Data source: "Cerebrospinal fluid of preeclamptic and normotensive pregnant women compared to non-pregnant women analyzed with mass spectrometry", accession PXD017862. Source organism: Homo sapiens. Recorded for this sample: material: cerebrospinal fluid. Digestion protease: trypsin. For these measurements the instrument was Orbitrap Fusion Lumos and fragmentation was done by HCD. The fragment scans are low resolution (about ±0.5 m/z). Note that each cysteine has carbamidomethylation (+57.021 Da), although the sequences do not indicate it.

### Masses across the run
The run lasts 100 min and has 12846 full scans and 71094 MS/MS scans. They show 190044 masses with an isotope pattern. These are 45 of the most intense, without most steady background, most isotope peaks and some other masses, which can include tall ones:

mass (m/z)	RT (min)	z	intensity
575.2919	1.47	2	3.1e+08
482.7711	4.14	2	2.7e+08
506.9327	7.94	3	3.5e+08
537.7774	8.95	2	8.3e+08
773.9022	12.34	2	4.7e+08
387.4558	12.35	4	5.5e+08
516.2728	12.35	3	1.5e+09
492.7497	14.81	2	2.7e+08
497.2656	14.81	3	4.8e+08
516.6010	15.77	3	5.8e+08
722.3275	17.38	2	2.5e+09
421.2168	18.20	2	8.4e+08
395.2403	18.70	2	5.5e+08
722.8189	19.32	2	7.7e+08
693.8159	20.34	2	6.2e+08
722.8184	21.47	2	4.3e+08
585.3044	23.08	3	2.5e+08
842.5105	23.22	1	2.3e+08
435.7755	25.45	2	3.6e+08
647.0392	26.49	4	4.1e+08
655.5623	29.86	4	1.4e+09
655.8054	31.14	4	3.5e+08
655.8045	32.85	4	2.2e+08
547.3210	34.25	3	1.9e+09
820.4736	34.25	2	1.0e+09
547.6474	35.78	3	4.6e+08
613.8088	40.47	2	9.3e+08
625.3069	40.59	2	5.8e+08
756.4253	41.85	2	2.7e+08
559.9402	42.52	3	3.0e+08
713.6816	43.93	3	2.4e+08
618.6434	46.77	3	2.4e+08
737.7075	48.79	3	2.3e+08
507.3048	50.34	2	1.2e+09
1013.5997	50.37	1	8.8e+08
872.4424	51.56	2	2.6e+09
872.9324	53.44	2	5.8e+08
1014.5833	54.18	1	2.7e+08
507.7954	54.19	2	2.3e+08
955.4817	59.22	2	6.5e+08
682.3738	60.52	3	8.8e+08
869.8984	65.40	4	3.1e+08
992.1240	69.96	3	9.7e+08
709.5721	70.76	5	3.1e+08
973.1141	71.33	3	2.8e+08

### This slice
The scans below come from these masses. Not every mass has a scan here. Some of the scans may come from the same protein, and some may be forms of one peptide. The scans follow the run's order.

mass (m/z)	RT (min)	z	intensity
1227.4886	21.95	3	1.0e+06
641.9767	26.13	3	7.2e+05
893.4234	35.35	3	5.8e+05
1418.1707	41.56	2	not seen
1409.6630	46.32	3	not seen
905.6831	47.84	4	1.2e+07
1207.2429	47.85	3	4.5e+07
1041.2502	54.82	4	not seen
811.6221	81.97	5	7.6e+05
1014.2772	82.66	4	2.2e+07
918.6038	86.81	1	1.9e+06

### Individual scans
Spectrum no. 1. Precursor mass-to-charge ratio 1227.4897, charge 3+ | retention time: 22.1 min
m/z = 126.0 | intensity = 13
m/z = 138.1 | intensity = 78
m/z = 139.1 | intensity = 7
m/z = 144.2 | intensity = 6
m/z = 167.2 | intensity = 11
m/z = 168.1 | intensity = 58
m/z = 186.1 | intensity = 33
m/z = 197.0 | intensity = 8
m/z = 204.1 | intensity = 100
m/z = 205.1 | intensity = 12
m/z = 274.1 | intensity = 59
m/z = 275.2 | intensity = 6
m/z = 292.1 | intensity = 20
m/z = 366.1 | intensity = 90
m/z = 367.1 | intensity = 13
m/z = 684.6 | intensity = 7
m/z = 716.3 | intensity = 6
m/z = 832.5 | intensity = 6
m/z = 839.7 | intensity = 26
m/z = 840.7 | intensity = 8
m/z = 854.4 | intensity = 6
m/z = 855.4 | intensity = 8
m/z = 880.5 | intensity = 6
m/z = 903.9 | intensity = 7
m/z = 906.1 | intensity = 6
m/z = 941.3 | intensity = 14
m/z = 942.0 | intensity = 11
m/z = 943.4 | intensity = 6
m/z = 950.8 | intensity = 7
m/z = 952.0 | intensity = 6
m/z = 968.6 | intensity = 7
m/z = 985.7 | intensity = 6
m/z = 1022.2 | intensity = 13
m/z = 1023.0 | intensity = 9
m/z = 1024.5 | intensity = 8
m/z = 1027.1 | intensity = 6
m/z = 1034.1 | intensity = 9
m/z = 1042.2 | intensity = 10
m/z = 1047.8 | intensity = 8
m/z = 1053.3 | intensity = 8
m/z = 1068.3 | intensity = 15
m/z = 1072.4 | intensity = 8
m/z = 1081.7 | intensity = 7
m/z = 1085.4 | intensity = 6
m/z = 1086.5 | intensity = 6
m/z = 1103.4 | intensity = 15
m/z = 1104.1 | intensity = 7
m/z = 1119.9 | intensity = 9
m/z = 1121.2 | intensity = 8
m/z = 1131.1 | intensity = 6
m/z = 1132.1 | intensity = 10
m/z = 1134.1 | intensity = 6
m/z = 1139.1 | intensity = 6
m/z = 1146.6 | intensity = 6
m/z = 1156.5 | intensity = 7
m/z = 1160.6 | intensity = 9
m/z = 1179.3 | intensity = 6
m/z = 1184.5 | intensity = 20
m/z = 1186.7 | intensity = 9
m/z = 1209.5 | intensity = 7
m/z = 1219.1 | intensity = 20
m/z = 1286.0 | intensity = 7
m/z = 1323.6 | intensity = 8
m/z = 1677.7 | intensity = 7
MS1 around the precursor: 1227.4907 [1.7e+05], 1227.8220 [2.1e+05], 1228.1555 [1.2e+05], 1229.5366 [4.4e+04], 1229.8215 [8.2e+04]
First choice: no confident match

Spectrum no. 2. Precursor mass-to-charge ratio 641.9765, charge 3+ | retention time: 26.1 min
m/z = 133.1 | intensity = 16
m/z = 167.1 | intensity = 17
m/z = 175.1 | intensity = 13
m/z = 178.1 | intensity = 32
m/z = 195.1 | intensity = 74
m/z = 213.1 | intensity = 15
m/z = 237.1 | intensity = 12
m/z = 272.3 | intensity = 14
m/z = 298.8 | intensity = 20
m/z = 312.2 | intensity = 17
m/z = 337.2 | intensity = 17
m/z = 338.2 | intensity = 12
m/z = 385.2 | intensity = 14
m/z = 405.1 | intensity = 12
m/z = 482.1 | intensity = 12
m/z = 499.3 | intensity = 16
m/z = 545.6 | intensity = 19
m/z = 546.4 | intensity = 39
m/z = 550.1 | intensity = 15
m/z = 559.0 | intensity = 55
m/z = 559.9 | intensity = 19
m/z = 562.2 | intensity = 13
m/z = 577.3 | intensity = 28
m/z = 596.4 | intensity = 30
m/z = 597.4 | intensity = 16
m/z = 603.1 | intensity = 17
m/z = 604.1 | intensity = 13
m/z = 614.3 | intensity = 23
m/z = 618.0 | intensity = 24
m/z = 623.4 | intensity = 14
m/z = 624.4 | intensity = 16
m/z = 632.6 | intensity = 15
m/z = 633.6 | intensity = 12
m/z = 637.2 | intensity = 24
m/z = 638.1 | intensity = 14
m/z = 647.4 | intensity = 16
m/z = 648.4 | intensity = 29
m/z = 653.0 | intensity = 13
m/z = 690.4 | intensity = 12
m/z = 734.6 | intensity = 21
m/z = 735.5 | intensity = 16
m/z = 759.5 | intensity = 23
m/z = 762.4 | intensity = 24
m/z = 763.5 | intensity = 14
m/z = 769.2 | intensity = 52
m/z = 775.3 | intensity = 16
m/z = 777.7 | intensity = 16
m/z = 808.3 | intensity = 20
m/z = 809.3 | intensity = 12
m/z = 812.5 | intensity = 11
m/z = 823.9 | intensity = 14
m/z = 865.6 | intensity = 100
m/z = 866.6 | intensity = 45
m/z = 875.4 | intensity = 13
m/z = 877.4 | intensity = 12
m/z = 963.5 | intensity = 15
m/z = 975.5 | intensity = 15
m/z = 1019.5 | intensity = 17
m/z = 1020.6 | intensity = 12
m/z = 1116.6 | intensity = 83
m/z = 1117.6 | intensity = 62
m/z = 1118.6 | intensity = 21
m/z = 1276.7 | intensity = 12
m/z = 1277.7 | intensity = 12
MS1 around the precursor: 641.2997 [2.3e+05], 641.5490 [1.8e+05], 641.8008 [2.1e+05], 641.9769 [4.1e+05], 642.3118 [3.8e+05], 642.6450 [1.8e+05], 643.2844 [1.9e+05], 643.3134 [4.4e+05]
First choice: GHPDVAACPGSLDCALKR
Estimated confidence: very high
Protein: Neural proliferation differentiation and control protein 1 (NPDC1, Q9NQX5)
Peak assignments:
- y(16)++, 865.6
- y(10), 1116.6
- b(2), 195.1
- y(10) isotope, 1117.6
- y(10)++, 559.0
- b(7), 648.4
- b(6), 577.3
- y(6), 762.4
- y(14)++, 759.5
- b(8), 808.3
- y(9), 1019.5
- a(2), 167.1
- y(5), 647.4
- y(6) isotope, 763.5
- y(1), 175.1
- y(7), 875.4
- b(13), 1277.7
- y(11), 1276.7
- y(9) isotope, 1020.6
- b(10)++ or y(8)++, 482.1
- b(8) isotope, 809.3

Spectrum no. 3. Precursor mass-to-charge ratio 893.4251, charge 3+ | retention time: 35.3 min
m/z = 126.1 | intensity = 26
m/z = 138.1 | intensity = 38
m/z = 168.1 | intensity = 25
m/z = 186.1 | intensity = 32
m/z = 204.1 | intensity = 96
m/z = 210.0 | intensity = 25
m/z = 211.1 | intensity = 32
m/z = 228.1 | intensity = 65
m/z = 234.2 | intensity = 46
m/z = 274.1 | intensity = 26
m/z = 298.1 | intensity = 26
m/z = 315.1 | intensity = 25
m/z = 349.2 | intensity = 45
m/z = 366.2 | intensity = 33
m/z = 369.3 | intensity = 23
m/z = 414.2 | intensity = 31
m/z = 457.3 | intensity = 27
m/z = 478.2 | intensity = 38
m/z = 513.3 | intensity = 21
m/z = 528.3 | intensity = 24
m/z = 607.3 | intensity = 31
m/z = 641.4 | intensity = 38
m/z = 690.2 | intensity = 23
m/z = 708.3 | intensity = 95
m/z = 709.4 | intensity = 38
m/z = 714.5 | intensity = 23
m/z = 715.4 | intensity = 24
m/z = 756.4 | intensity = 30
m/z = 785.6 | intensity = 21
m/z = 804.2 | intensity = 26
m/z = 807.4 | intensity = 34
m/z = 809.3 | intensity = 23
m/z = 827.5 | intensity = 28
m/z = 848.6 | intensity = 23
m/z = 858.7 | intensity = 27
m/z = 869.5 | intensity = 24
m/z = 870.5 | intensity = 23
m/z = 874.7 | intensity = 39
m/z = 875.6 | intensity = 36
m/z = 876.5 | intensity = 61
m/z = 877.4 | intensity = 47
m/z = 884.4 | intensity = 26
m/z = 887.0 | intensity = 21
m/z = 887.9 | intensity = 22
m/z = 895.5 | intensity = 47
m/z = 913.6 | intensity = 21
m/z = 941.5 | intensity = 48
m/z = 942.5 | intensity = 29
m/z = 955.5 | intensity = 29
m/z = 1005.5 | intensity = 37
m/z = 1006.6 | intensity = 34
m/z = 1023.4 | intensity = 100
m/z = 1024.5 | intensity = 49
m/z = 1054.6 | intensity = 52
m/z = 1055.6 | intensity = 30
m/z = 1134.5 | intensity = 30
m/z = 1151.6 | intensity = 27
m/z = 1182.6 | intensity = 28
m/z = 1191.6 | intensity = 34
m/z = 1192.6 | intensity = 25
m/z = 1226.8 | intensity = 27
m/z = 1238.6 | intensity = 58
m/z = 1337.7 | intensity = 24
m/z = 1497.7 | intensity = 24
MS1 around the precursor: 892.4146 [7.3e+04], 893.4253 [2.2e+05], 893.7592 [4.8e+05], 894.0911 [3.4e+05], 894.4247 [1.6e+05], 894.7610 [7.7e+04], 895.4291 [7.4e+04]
First choice: VQWKVDNALQSGNSQESVTEQ(deam)DSK
Estimated confidence: very high
Protein: Immunoglobulin kappa light chain (P0DOX7) (or a close relative)
Peak assignments:
- y(9), 1023.4
- y(6), 708.3
- b(2), 228.1
- y(11), 1238.6
- b(9), 1054.6
- y(9) isotope, 1024.5
- b(8), 941.5
- y(2), 234.2
- y(3), 349.2
- y(4), 478.2
- b(5), 641.4
- y(6) isotope, 709.4
- y(7), 807.4
- b(2)-NH3, 211.1
- y(5), 607.3
- b(3), 414.2
- b(9) isotope, 1055.6
- b(6), 756.4
- y(10)-NH3, 1134.5
- b(8) isotope, 942.5
- b(10), 1182.6
- y(10), 1151.6
- y(16)++, 869.5
- a(8), 913.6

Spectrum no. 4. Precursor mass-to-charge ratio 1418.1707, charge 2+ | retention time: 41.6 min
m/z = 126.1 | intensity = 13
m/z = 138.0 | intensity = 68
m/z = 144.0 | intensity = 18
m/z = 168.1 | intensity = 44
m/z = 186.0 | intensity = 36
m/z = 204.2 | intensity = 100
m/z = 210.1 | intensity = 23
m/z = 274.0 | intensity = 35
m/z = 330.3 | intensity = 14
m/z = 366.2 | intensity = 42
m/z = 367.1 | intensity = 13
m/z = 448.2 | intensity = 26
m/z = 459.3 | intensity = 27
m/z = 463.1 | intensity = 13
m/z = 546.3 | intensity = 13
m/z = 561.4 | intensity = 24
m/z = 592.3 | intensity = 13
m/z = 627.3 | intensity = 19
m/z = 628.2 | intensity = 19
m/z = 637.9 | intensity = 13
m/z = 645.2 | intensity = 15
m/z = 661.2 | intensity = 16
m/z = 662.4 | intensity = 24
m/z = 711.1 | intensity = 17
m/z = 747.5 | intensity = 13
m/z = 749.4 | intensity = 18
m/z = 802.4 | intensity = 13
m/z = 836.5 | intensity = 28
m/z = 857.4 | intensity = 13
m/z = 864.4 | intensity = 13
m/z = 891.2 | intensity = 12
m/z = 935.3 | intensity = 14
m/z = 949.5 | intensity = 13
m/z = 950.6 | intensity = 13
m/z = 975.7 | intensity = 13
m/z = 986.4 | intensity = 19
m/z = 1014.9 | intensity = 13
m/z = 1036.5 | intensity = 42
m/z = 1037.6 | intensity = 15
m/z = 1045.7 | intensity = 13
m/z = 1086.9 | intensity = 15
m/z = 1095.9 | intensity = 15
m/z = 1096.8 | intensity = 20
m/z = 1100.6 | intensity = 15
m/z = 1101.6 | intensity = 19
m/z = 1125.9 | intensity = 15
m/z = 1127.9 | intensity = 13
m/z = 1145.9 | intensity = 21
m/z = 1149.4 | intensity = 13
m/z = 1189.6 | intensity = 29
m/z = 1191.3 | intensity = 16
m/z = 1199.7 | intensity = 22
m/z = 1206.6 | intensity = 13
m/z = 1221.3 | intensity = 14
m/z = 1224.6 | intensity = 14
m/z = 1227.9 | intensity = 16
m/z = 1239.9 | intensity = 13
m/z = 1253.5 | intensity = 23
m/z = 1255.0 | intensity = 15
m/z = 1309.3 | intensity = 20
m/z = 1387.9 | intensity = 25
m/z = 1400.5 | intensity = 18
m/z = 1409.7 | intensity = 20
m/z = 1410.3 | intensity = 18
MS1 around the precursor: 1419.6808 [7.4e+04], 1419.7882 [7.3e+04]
First choice: NSQESVTEQDSKDSTYSLSSTLTLSK
Estimated confidence: very high
Protein: Immunoglobulin kappa light chain (P0DOX7) (or a close relative)
Peak assignments:
- y(10), 1036.5
- y(8), 836.5
- b(4), 459.3
- y(4), 448.2
- y(13), 1387.9
- y(6), 662.4
- y(5), 561.4
- y(11), 1199.7
- y(21)++, 1145.9
- b(6)-H2O, 627.3
- b(9)-NH3, 986.4
- y(7), 749.4
- y(10) isotope, 1037.6
- b(3) or y(3)-NH3, 330.3
- y(9), 949.5
- b(5), 546.3
- y(19)++, 1045.7
- b(8)-H2O, 857.4

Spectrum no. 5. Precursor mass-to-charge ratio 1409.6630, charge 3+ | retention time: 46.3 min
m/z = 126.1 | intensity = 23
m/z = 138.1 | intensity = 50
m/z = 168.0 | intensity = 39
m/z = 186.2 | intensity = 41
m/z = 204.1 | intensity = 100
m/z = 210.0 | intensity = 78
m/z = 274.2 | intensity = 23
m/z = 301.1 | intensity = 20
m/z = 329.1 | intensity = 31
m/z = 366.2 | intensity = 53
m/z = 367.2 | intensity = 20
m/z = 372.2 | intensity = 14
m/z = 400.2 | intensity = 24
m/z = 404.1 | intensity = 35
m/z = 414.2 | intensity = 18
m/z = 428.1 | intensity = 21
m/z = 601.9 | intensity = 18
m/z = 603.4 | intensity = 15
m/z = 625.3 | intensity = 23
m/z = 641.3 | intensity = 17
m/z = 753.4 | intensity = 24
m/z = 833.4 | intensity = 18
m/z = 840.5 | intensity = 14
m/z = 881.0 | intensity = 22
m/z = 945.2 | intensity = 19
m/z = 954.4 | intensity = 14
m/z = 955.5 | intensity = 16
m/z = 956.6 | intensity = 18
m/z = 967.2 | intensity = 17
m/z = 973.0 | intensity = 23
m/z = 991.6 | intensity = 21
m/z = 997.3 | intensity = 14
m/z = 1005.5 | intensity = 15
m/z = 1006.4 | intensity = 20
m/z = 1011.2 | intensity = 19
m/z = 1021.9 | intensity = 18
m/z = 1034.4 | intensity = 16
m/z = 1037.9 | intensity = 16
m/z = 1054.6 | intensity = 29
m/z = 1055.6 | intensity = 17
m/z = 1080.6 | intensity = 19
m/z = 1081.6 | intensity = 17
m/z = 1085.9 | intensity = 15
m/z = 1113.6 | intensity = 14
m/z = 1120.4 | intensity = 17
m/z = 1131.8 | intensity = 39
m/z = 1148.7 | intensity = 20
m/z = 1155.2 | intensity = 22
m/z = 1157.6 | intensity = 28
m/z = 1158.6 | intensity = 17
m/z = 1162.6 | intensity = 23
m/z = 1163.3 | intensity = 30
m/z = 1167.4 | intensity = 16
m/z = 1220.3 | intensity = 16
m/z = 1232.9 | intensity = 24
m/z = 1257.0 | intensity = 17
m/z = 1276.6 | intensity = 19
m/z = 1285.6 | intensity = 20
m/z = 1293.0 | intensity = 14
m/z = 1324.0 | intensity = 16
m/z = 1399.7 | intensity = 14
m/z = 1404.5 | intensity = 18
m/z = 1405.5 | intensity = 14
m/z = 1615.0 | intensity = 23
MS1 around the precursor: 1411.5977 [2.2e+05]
First choice: VDNALQSGNSQESVTEQDSKDSTYSLSSTLTLSKADYEK picked at isotope +1
Estimated confidence: moderate
Competing matches: VDNALQSGNSQESVTEQ(deam)DSKDSTYSLSSTLTLSKADYEK [very low]
The extra dalton could be deamidation or an isotope peak.
Protein: Immunoglobulin kappa light chain (P0DOX7) (or a close relative)
Peak assignments for the first candidate:
- b(3), 329.1
- y(9), 1054.6
- y(6), 753.4
- b(4), 400.2
- y(5), 625.3
- y(21)++, 1162.6
- a(3), 301.1
- y(35)+++, 1276.6
- b(6), 641.3
- y(9) isotope, 1055.6
- y(22)++, 1220.3
- b(24)++, 1293.0
- y(7), 840.5
- a(4), 372.2

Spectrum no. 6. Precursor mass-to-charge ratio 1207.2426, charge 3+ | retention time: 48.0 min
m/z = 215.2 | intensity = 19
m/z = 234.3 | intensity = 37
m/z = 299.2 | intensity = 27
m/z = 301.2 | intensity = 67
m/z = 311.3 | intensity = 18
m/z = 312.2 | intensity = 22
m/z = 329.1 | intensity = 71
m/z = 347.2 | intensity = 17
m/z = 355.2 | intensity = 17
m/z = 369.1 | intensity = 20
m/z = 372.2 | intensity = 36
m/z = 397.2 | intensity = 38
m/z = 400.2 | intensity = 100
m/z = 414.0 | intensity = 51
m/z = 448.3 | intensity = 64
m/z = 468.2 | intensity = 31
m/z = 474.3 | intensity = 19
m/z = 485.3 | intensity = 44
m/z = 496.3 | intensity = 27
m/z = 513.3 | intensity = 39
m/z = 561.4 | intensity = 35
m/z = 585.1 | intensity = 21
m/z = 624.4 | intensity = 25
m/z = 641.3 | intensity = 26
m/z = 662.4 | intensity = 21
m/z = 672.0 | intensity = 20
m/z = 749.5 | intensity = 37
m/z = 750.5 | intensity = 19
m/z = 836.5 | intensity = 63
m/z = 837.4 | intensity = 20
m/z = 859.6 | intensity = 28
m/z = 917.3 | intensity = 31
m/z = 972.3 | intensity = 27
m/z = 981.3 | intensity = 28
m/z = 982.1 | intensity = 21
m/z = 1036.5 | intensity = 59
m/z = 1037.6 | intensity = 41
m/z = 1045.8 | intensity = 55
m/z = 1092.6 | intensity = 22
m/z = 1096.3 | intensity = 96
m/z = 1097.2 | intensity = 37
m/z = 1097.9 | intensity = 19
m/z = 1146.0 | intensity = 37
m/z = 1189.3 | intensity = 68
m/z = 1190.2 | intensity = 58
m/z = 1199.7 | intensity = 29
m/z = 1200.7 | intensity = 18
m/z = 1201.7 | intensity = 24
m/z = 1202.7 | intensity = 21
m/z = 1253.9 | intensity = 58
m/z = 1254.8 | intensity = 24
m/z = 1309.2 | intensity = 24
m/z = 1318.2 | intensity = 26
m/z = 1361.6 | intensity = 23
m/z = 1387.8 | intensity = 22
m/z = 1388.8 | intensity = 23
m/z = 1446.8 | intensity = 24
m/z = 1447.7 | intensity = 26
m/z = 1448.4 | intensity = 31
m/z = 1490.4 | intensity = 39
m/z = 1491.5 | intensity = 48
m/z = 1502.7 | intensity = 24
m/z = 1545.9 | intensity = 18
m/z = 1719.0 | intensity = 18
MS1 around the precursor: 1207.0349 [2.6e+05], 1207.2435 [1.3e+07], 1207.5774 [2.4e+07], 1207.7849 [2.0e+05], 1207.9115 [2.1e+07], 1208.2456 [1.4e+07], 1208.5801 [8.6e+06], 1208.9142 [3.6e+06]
Compared with scan 4, the neutral mass is about 784.38 Da heavier. Recurring here: scan 4's y(6), y(7), y(8), y(10), y(11), y(13), y(19)++ and y(21)++.
First choice: VDNALQSGNSQESVTEQDSKDSTYSLSSTLTLSK
Estimated confidence: very high
Protein: Immunoglobulin kappa light chain (P0DOX7) (or a close relative)
Peak assignments:
- b(4), 400.2
- y(20)++, 1096.3
- b(3), 329.1
- y(22)++, 1189.3
- a(3), 301.2
- y(4), 448.3
- y(8), 836.5
- y(10), 1036.5
- y(23)++, 1253.9
- y(19)++, 1045.8
- y(10) isotope, 1037.6
- y(28)++, 1490.4
- b(5), 513.3
- y(2), 234.3
- y(7), 749.5
- y(21)++, 1146.0
- y(5), 561.4
- y(17)++, 917.3
- y(11), 1199.7
- y(16)++, 859.6
- y(18)++, 981.3
- b(5)-NH3, 496.3
- b(6), 641.3
- y(27)++, 1446.8
- y(14), 1502.7
- y(25)++, 1361.6
- y(13) isotope, 1388.8
- y(13), 1387.8
- y(6), 662.4
- y(8) isotope, 837.4
- y(7) isotope, 750.5
- y(31)+++, 1097.9
- b(2), 215.2
- y(11) isotope, 1200.7
- y(3), 347.2

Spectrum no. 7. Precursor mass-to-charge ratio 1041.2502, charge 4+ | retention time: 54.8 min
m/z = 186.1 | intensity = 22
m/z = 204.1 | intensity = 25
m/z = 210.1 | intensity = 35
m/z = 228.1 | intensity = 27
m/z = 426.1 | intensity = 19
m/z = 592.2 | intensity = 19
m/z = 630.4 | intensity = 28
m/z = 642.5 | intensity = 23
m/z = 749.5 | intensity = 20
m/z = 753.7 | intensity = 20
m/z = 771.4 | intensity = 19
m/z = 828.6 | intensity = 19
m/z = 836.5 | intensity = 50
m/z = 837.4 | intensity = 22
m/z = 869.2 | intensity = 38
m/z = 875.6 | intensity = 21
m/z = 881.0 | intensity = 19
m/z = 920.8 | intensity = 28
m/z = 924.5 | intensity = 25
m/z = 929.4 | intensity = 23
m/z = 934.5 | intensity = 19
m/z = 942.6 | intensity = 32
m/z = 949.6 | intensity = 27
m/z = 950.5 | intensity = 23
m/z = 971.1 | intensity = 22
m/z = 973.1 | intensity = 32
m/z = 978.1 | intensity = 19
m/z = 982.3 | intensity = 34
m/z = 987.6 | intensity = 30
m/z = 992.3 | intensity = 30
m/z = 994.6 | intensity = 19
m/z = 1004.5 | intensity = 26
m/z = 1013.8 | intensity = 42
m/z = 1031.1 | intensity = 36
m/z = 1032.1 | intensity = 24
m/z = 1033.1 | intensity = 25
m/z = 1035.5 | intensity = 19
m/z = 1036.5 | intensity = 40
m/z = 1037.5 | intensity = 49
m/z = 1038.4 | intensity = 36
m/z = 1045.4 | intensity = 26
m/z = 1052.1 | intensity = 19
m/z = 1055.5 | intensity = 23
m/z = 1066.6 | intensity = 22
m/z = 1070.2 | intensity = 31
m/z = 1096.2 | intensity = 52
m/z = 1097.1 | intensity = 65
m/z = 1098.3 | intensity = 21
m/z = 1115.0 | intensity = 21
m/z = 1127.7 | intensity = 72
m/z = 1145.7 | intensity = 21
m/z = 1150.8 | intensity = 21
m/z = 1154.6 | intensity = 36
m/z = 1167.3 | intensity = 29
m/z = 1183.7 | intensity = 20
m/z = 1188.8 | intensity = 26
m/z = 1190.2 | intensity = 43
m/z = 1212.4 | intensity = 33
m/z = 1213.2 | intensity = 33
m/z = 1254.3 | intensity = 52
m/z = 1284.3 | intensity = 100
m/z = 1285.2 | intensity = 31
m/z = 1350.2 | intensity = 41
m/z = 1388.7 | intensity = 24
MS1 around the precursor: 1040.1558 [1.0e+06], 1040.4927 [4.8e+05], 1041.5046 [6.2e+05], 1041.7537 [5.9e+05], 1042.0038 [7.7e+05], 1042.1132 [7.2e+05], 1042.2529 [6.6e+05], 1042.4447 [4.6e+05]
Against scan 6, this peptide measures about 542.27 Da heavier. Shared peaks include scan 6's y(7), y(8), y(10), y(19)++, y(20)++ and y(21)++. Moved by the same mass: that scan's b(4) to 942.6 (b(8) here), b(5) to 1055.5 (b(9) here), b(6) to 1183.7 (b(10) here).
First choice: VQWKVDN(deam)ALQSGNSQESVTEQDSKDSTYSLSSTLTLSK
Estimated confidence: low
Competing matches: VQ(deam)WKVDNALQSGNSQESVTEQDSKDSTYSLSSTLTLSK [very low]
These differ only in where the modification sits.
Protein: Immunoglobulin kappa light chain (P0DOX7) (or a close relative), if the peptide is right
Peak assignments for the first candidate:
- y(20)++, 1096.2
- y(8), 836.5
- y(10), 1036.5
- b(2)-H2O, 210.1
- b(8), 942.6
- y(9), 949.6
- b(2), 228.1
- y(19)++, 1045.4
- b(8)-H2O, 924.5
- b(9), 1055.5
- y(8) isotope, 837.4
- y(21)++, 1145.7
- b(10), 1183.7
- y(7), 749.5

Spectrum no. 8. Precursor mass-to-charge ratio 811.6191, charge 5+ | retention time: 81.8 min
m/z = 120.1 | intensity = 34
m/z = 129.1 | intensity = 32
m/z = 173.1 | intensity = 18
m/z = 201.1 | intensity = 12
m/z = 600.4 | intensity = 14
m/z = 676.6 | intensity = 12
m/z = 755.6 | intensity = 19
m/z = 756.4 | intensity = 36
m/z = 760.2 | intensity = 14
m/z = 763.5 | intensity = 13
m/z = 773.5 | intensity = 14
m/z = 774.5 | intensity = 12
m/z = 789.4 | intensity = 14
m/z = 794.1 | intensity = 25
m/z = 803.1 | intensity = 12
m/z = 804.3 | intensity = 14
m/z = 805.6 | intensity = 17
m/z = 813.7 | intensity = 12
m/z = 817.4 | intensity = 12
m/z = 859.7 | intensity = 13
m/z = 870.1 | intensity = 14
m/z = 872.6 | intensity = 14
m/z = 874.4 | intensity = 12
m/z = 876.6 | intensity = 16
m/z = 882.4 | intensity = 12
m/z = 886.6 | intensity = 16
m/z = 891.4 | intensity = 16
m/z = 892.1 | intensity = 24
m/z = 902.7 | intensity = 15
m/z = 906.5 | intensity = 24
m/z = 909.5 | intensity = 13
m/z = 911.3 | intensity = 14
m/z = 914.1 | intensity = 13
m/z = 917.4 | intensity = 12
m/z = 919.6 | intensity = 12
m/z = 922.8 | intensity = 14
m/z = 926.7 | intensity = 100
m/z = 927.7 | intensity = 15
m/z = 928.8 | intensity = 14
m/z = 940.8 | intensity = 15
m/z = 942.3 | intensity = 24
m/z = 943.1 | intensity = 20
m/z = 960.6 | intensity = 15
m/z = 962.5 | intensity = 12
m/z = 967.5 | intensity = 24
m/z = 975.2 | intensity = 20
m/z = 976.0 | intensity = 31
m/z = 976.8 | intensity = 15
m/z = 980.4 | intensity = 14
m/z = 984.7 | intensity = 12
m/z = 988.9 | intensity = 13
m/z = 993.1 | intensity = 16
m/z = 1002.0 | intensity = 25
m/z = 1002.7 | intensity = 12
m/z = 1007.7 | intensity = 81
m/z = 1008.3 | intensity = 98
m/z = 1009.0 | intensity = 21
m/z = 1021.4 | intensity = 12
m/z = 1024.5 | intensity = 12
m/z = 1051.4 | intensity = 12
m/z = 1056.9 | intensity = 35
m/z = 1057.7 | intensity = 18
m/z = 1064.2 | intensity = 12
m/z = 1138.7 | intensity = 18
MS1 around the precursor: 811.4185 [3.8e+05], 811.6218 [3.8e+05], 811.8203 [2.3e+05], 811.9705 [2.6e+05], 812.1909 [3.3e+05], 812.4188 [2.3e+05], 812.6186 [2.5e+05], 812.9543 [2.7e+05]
First choice: TVAAPSVFIFPPSDEQ(deam)LKSGTASVVCLLNNFYPREAK
Estimated confidence: low
Competing matches: TVAAPSVFIFPPSDEQLKSGTASVVCLLNNFYPREAK picked at isotope +1 [very low]; TVAAPSVFIFPPSDEQLKSGTASVVCLLN(deam)NFYPREAK [very low]
Protein: Immunoglobulin kappa light chain (P0DOX7) (or a close relative), if the peptide is right
Peak assignments for the first candidate:
- b(19)++ or y(27)+++, 1008.3
- y(28)+++, 1056.9
- Imm-F, 120.1
- y(1)-H2O, 129.1
- y(26)+++, 976.0
- y(9), 1138.7
- a(2), 173.1
- b(9), 886.6
- y(5), 600.4
- b(8), 773.5
- y(6), 763.5
- b(2), 201.1
- y(8), 1024.5

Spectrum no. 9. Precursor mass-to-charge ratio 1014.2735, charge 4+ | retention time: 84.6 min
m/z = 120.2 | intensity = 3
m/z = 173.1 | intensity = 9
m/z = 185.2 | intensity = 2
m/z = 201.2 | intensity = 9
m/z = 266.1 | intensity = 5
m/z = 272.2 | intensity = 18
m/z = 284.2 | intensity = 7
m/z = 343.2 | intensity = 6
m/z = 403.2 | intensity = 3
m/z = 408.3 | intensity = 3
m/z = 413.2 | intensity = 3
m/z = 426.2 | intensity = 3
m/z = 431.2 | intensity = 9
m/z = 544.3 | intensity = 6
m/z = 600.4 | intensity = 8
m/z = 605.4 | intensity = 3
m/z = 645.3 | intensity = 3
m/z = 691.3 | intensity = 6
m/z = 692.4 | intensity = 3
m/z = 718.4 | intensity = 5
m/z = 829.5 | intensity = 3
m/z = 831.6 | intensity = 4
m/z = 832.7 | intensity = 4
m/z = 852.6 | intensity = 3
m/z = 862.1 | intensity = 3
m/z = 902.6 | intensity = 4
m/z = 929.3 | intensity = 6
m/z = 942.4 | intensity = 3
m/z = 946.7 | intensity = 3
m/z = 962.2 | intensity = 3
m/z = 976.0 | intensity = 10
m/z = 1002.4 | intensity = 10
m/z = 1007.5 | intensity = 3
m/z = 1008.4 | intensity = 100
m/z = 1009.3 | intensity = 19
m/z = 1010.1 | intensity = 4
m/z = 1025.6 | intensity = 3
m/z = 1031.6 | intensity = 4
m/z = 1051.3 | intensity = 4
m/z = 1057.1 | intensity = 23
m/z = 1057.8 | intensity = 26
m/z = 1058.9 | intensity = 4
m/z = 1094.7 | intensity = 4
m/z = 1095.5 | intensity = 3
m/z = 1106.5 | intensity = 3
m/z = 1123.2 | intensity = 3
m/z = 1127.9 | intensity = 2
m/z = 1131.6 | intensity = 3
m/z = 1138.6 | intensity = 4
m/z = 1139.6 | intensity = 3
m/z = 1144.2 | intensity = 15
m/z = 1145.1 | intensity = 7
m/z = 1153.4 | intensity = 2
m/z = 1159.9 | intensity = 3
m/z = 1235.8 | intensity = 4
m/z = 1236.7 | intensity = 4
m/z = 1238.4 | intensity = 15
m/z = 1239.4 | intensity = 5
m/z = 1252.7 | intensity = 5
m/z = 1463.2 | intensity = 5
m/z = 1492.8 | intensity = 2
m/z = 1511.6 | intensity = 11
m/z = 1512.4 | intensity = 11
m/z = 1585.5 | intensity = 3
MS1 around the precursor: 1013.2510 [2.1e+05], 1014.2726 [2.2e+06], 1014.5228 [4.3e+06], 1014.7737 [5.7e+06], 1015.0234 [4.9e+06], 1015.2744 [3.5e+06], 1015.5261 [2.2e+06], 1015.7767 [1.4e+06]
First choice: TVAAPSVFIFPPSDEQLKSGTASVVCLLNN(deam)FYPREAK
Estimated confidence: low
Competing matches: TVAAPSVFIFPPSDEQLKSGTASVVCLLN(deam)NFYPREAK [very low]; TVAAPSVFIFPPSDEQLKSGTASVVCLLNNFYPREAK picked at isotope +1 [very low]; TVAAPSVFIFPPSDEQ(deam)LKSGTASVVCLLNNFYPREAK [very low]
Protein: Immunoglobulin kappa light chain (P0DOX7) (or a close relative), if the peptide is right
Peak assignments for the first candidate:
- b(19)++, 1008.4
- y(28)+++, 1057.1
- b(3), 272.2
- y(33)+++, 1238.4
- y(27)++, 1511.6
- a(2), 173.1
- b(2), 201.2
- y(5), 600.4
- b(4), 343.2
- y(10), 1252.7
- y(8), 1025.6
- y(8)-H2O, 1007.5
- Imm-F, 120.2

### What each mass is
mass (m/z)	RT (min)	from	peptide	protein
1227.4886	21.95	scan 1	not assigned	-
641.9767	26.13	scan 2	GHPDVAACPGSLDCALKR	NPDC1
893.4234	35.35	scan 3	VQWKVDNALQSGNSQESVTEQ(deam)DSK	Immunoglobulin kappa light chain (P0DOX7) (or a close relative)
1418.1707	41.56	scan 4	NSQESVTEQDSKDSTYSLSSTLTLSK	Immunoglobulin kappa light chain (P0DOX7) (or a close relative)
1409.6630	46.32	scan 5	VDNALQSGNSQESVTEQDSKDSTYSLSSTLTLSKADYEK picked at isotope +1 (uncertain)	Immunoglobulin kappa light chain (P0DOX7) (or a close relative)
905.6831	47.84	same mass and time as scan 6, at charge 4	VDNALQSGNSQESVTEQDSKDSTYSLSSTLTLSK	Immunoglobulin kappa light chain (P0DOX7) (or a close relative)
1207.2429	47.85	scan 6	VDNALQSGNSQESVTEQDSKDSTYSLSSTLTLSK	Immunoglobulin kappa light chain (P0DOX7) (or a close relative)
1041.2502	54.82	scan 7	VQWKVDN(deam)ALQSGNSQESVTEQDSKDSTYSLSSTLTLSK (uncertain)	Immunoglobulin kappa light chain (P0DOX7) (or a close relative), if the peptide is right
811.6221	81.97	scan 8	TVAAPSVFIFPPSDEQ(deam)LKSGTASVVCLLNNFYPREAK (only a guess)	Immunoglobulin kappa light chain (P0DOX7) (or a close relative), if the peptide is right
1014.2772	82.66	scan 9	TVAAPSVFIFPPSDEQLKSGTASVVCLLNN(deam)FYPREAK (only a guess)	Immunoglobulin kappa light chain (P0DOX7) (or a close relative), if the peptide is right
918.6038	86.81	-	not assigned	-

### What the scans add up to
- Scans 3, 4, 5 and 6: 4 peptides of Immunoglobulin kappa light chain (P0DOX7). These scans cover residues 146-188 of its 214 residues. Each could also come from a close relative. Scans 7, 8 and 9 may belong here too.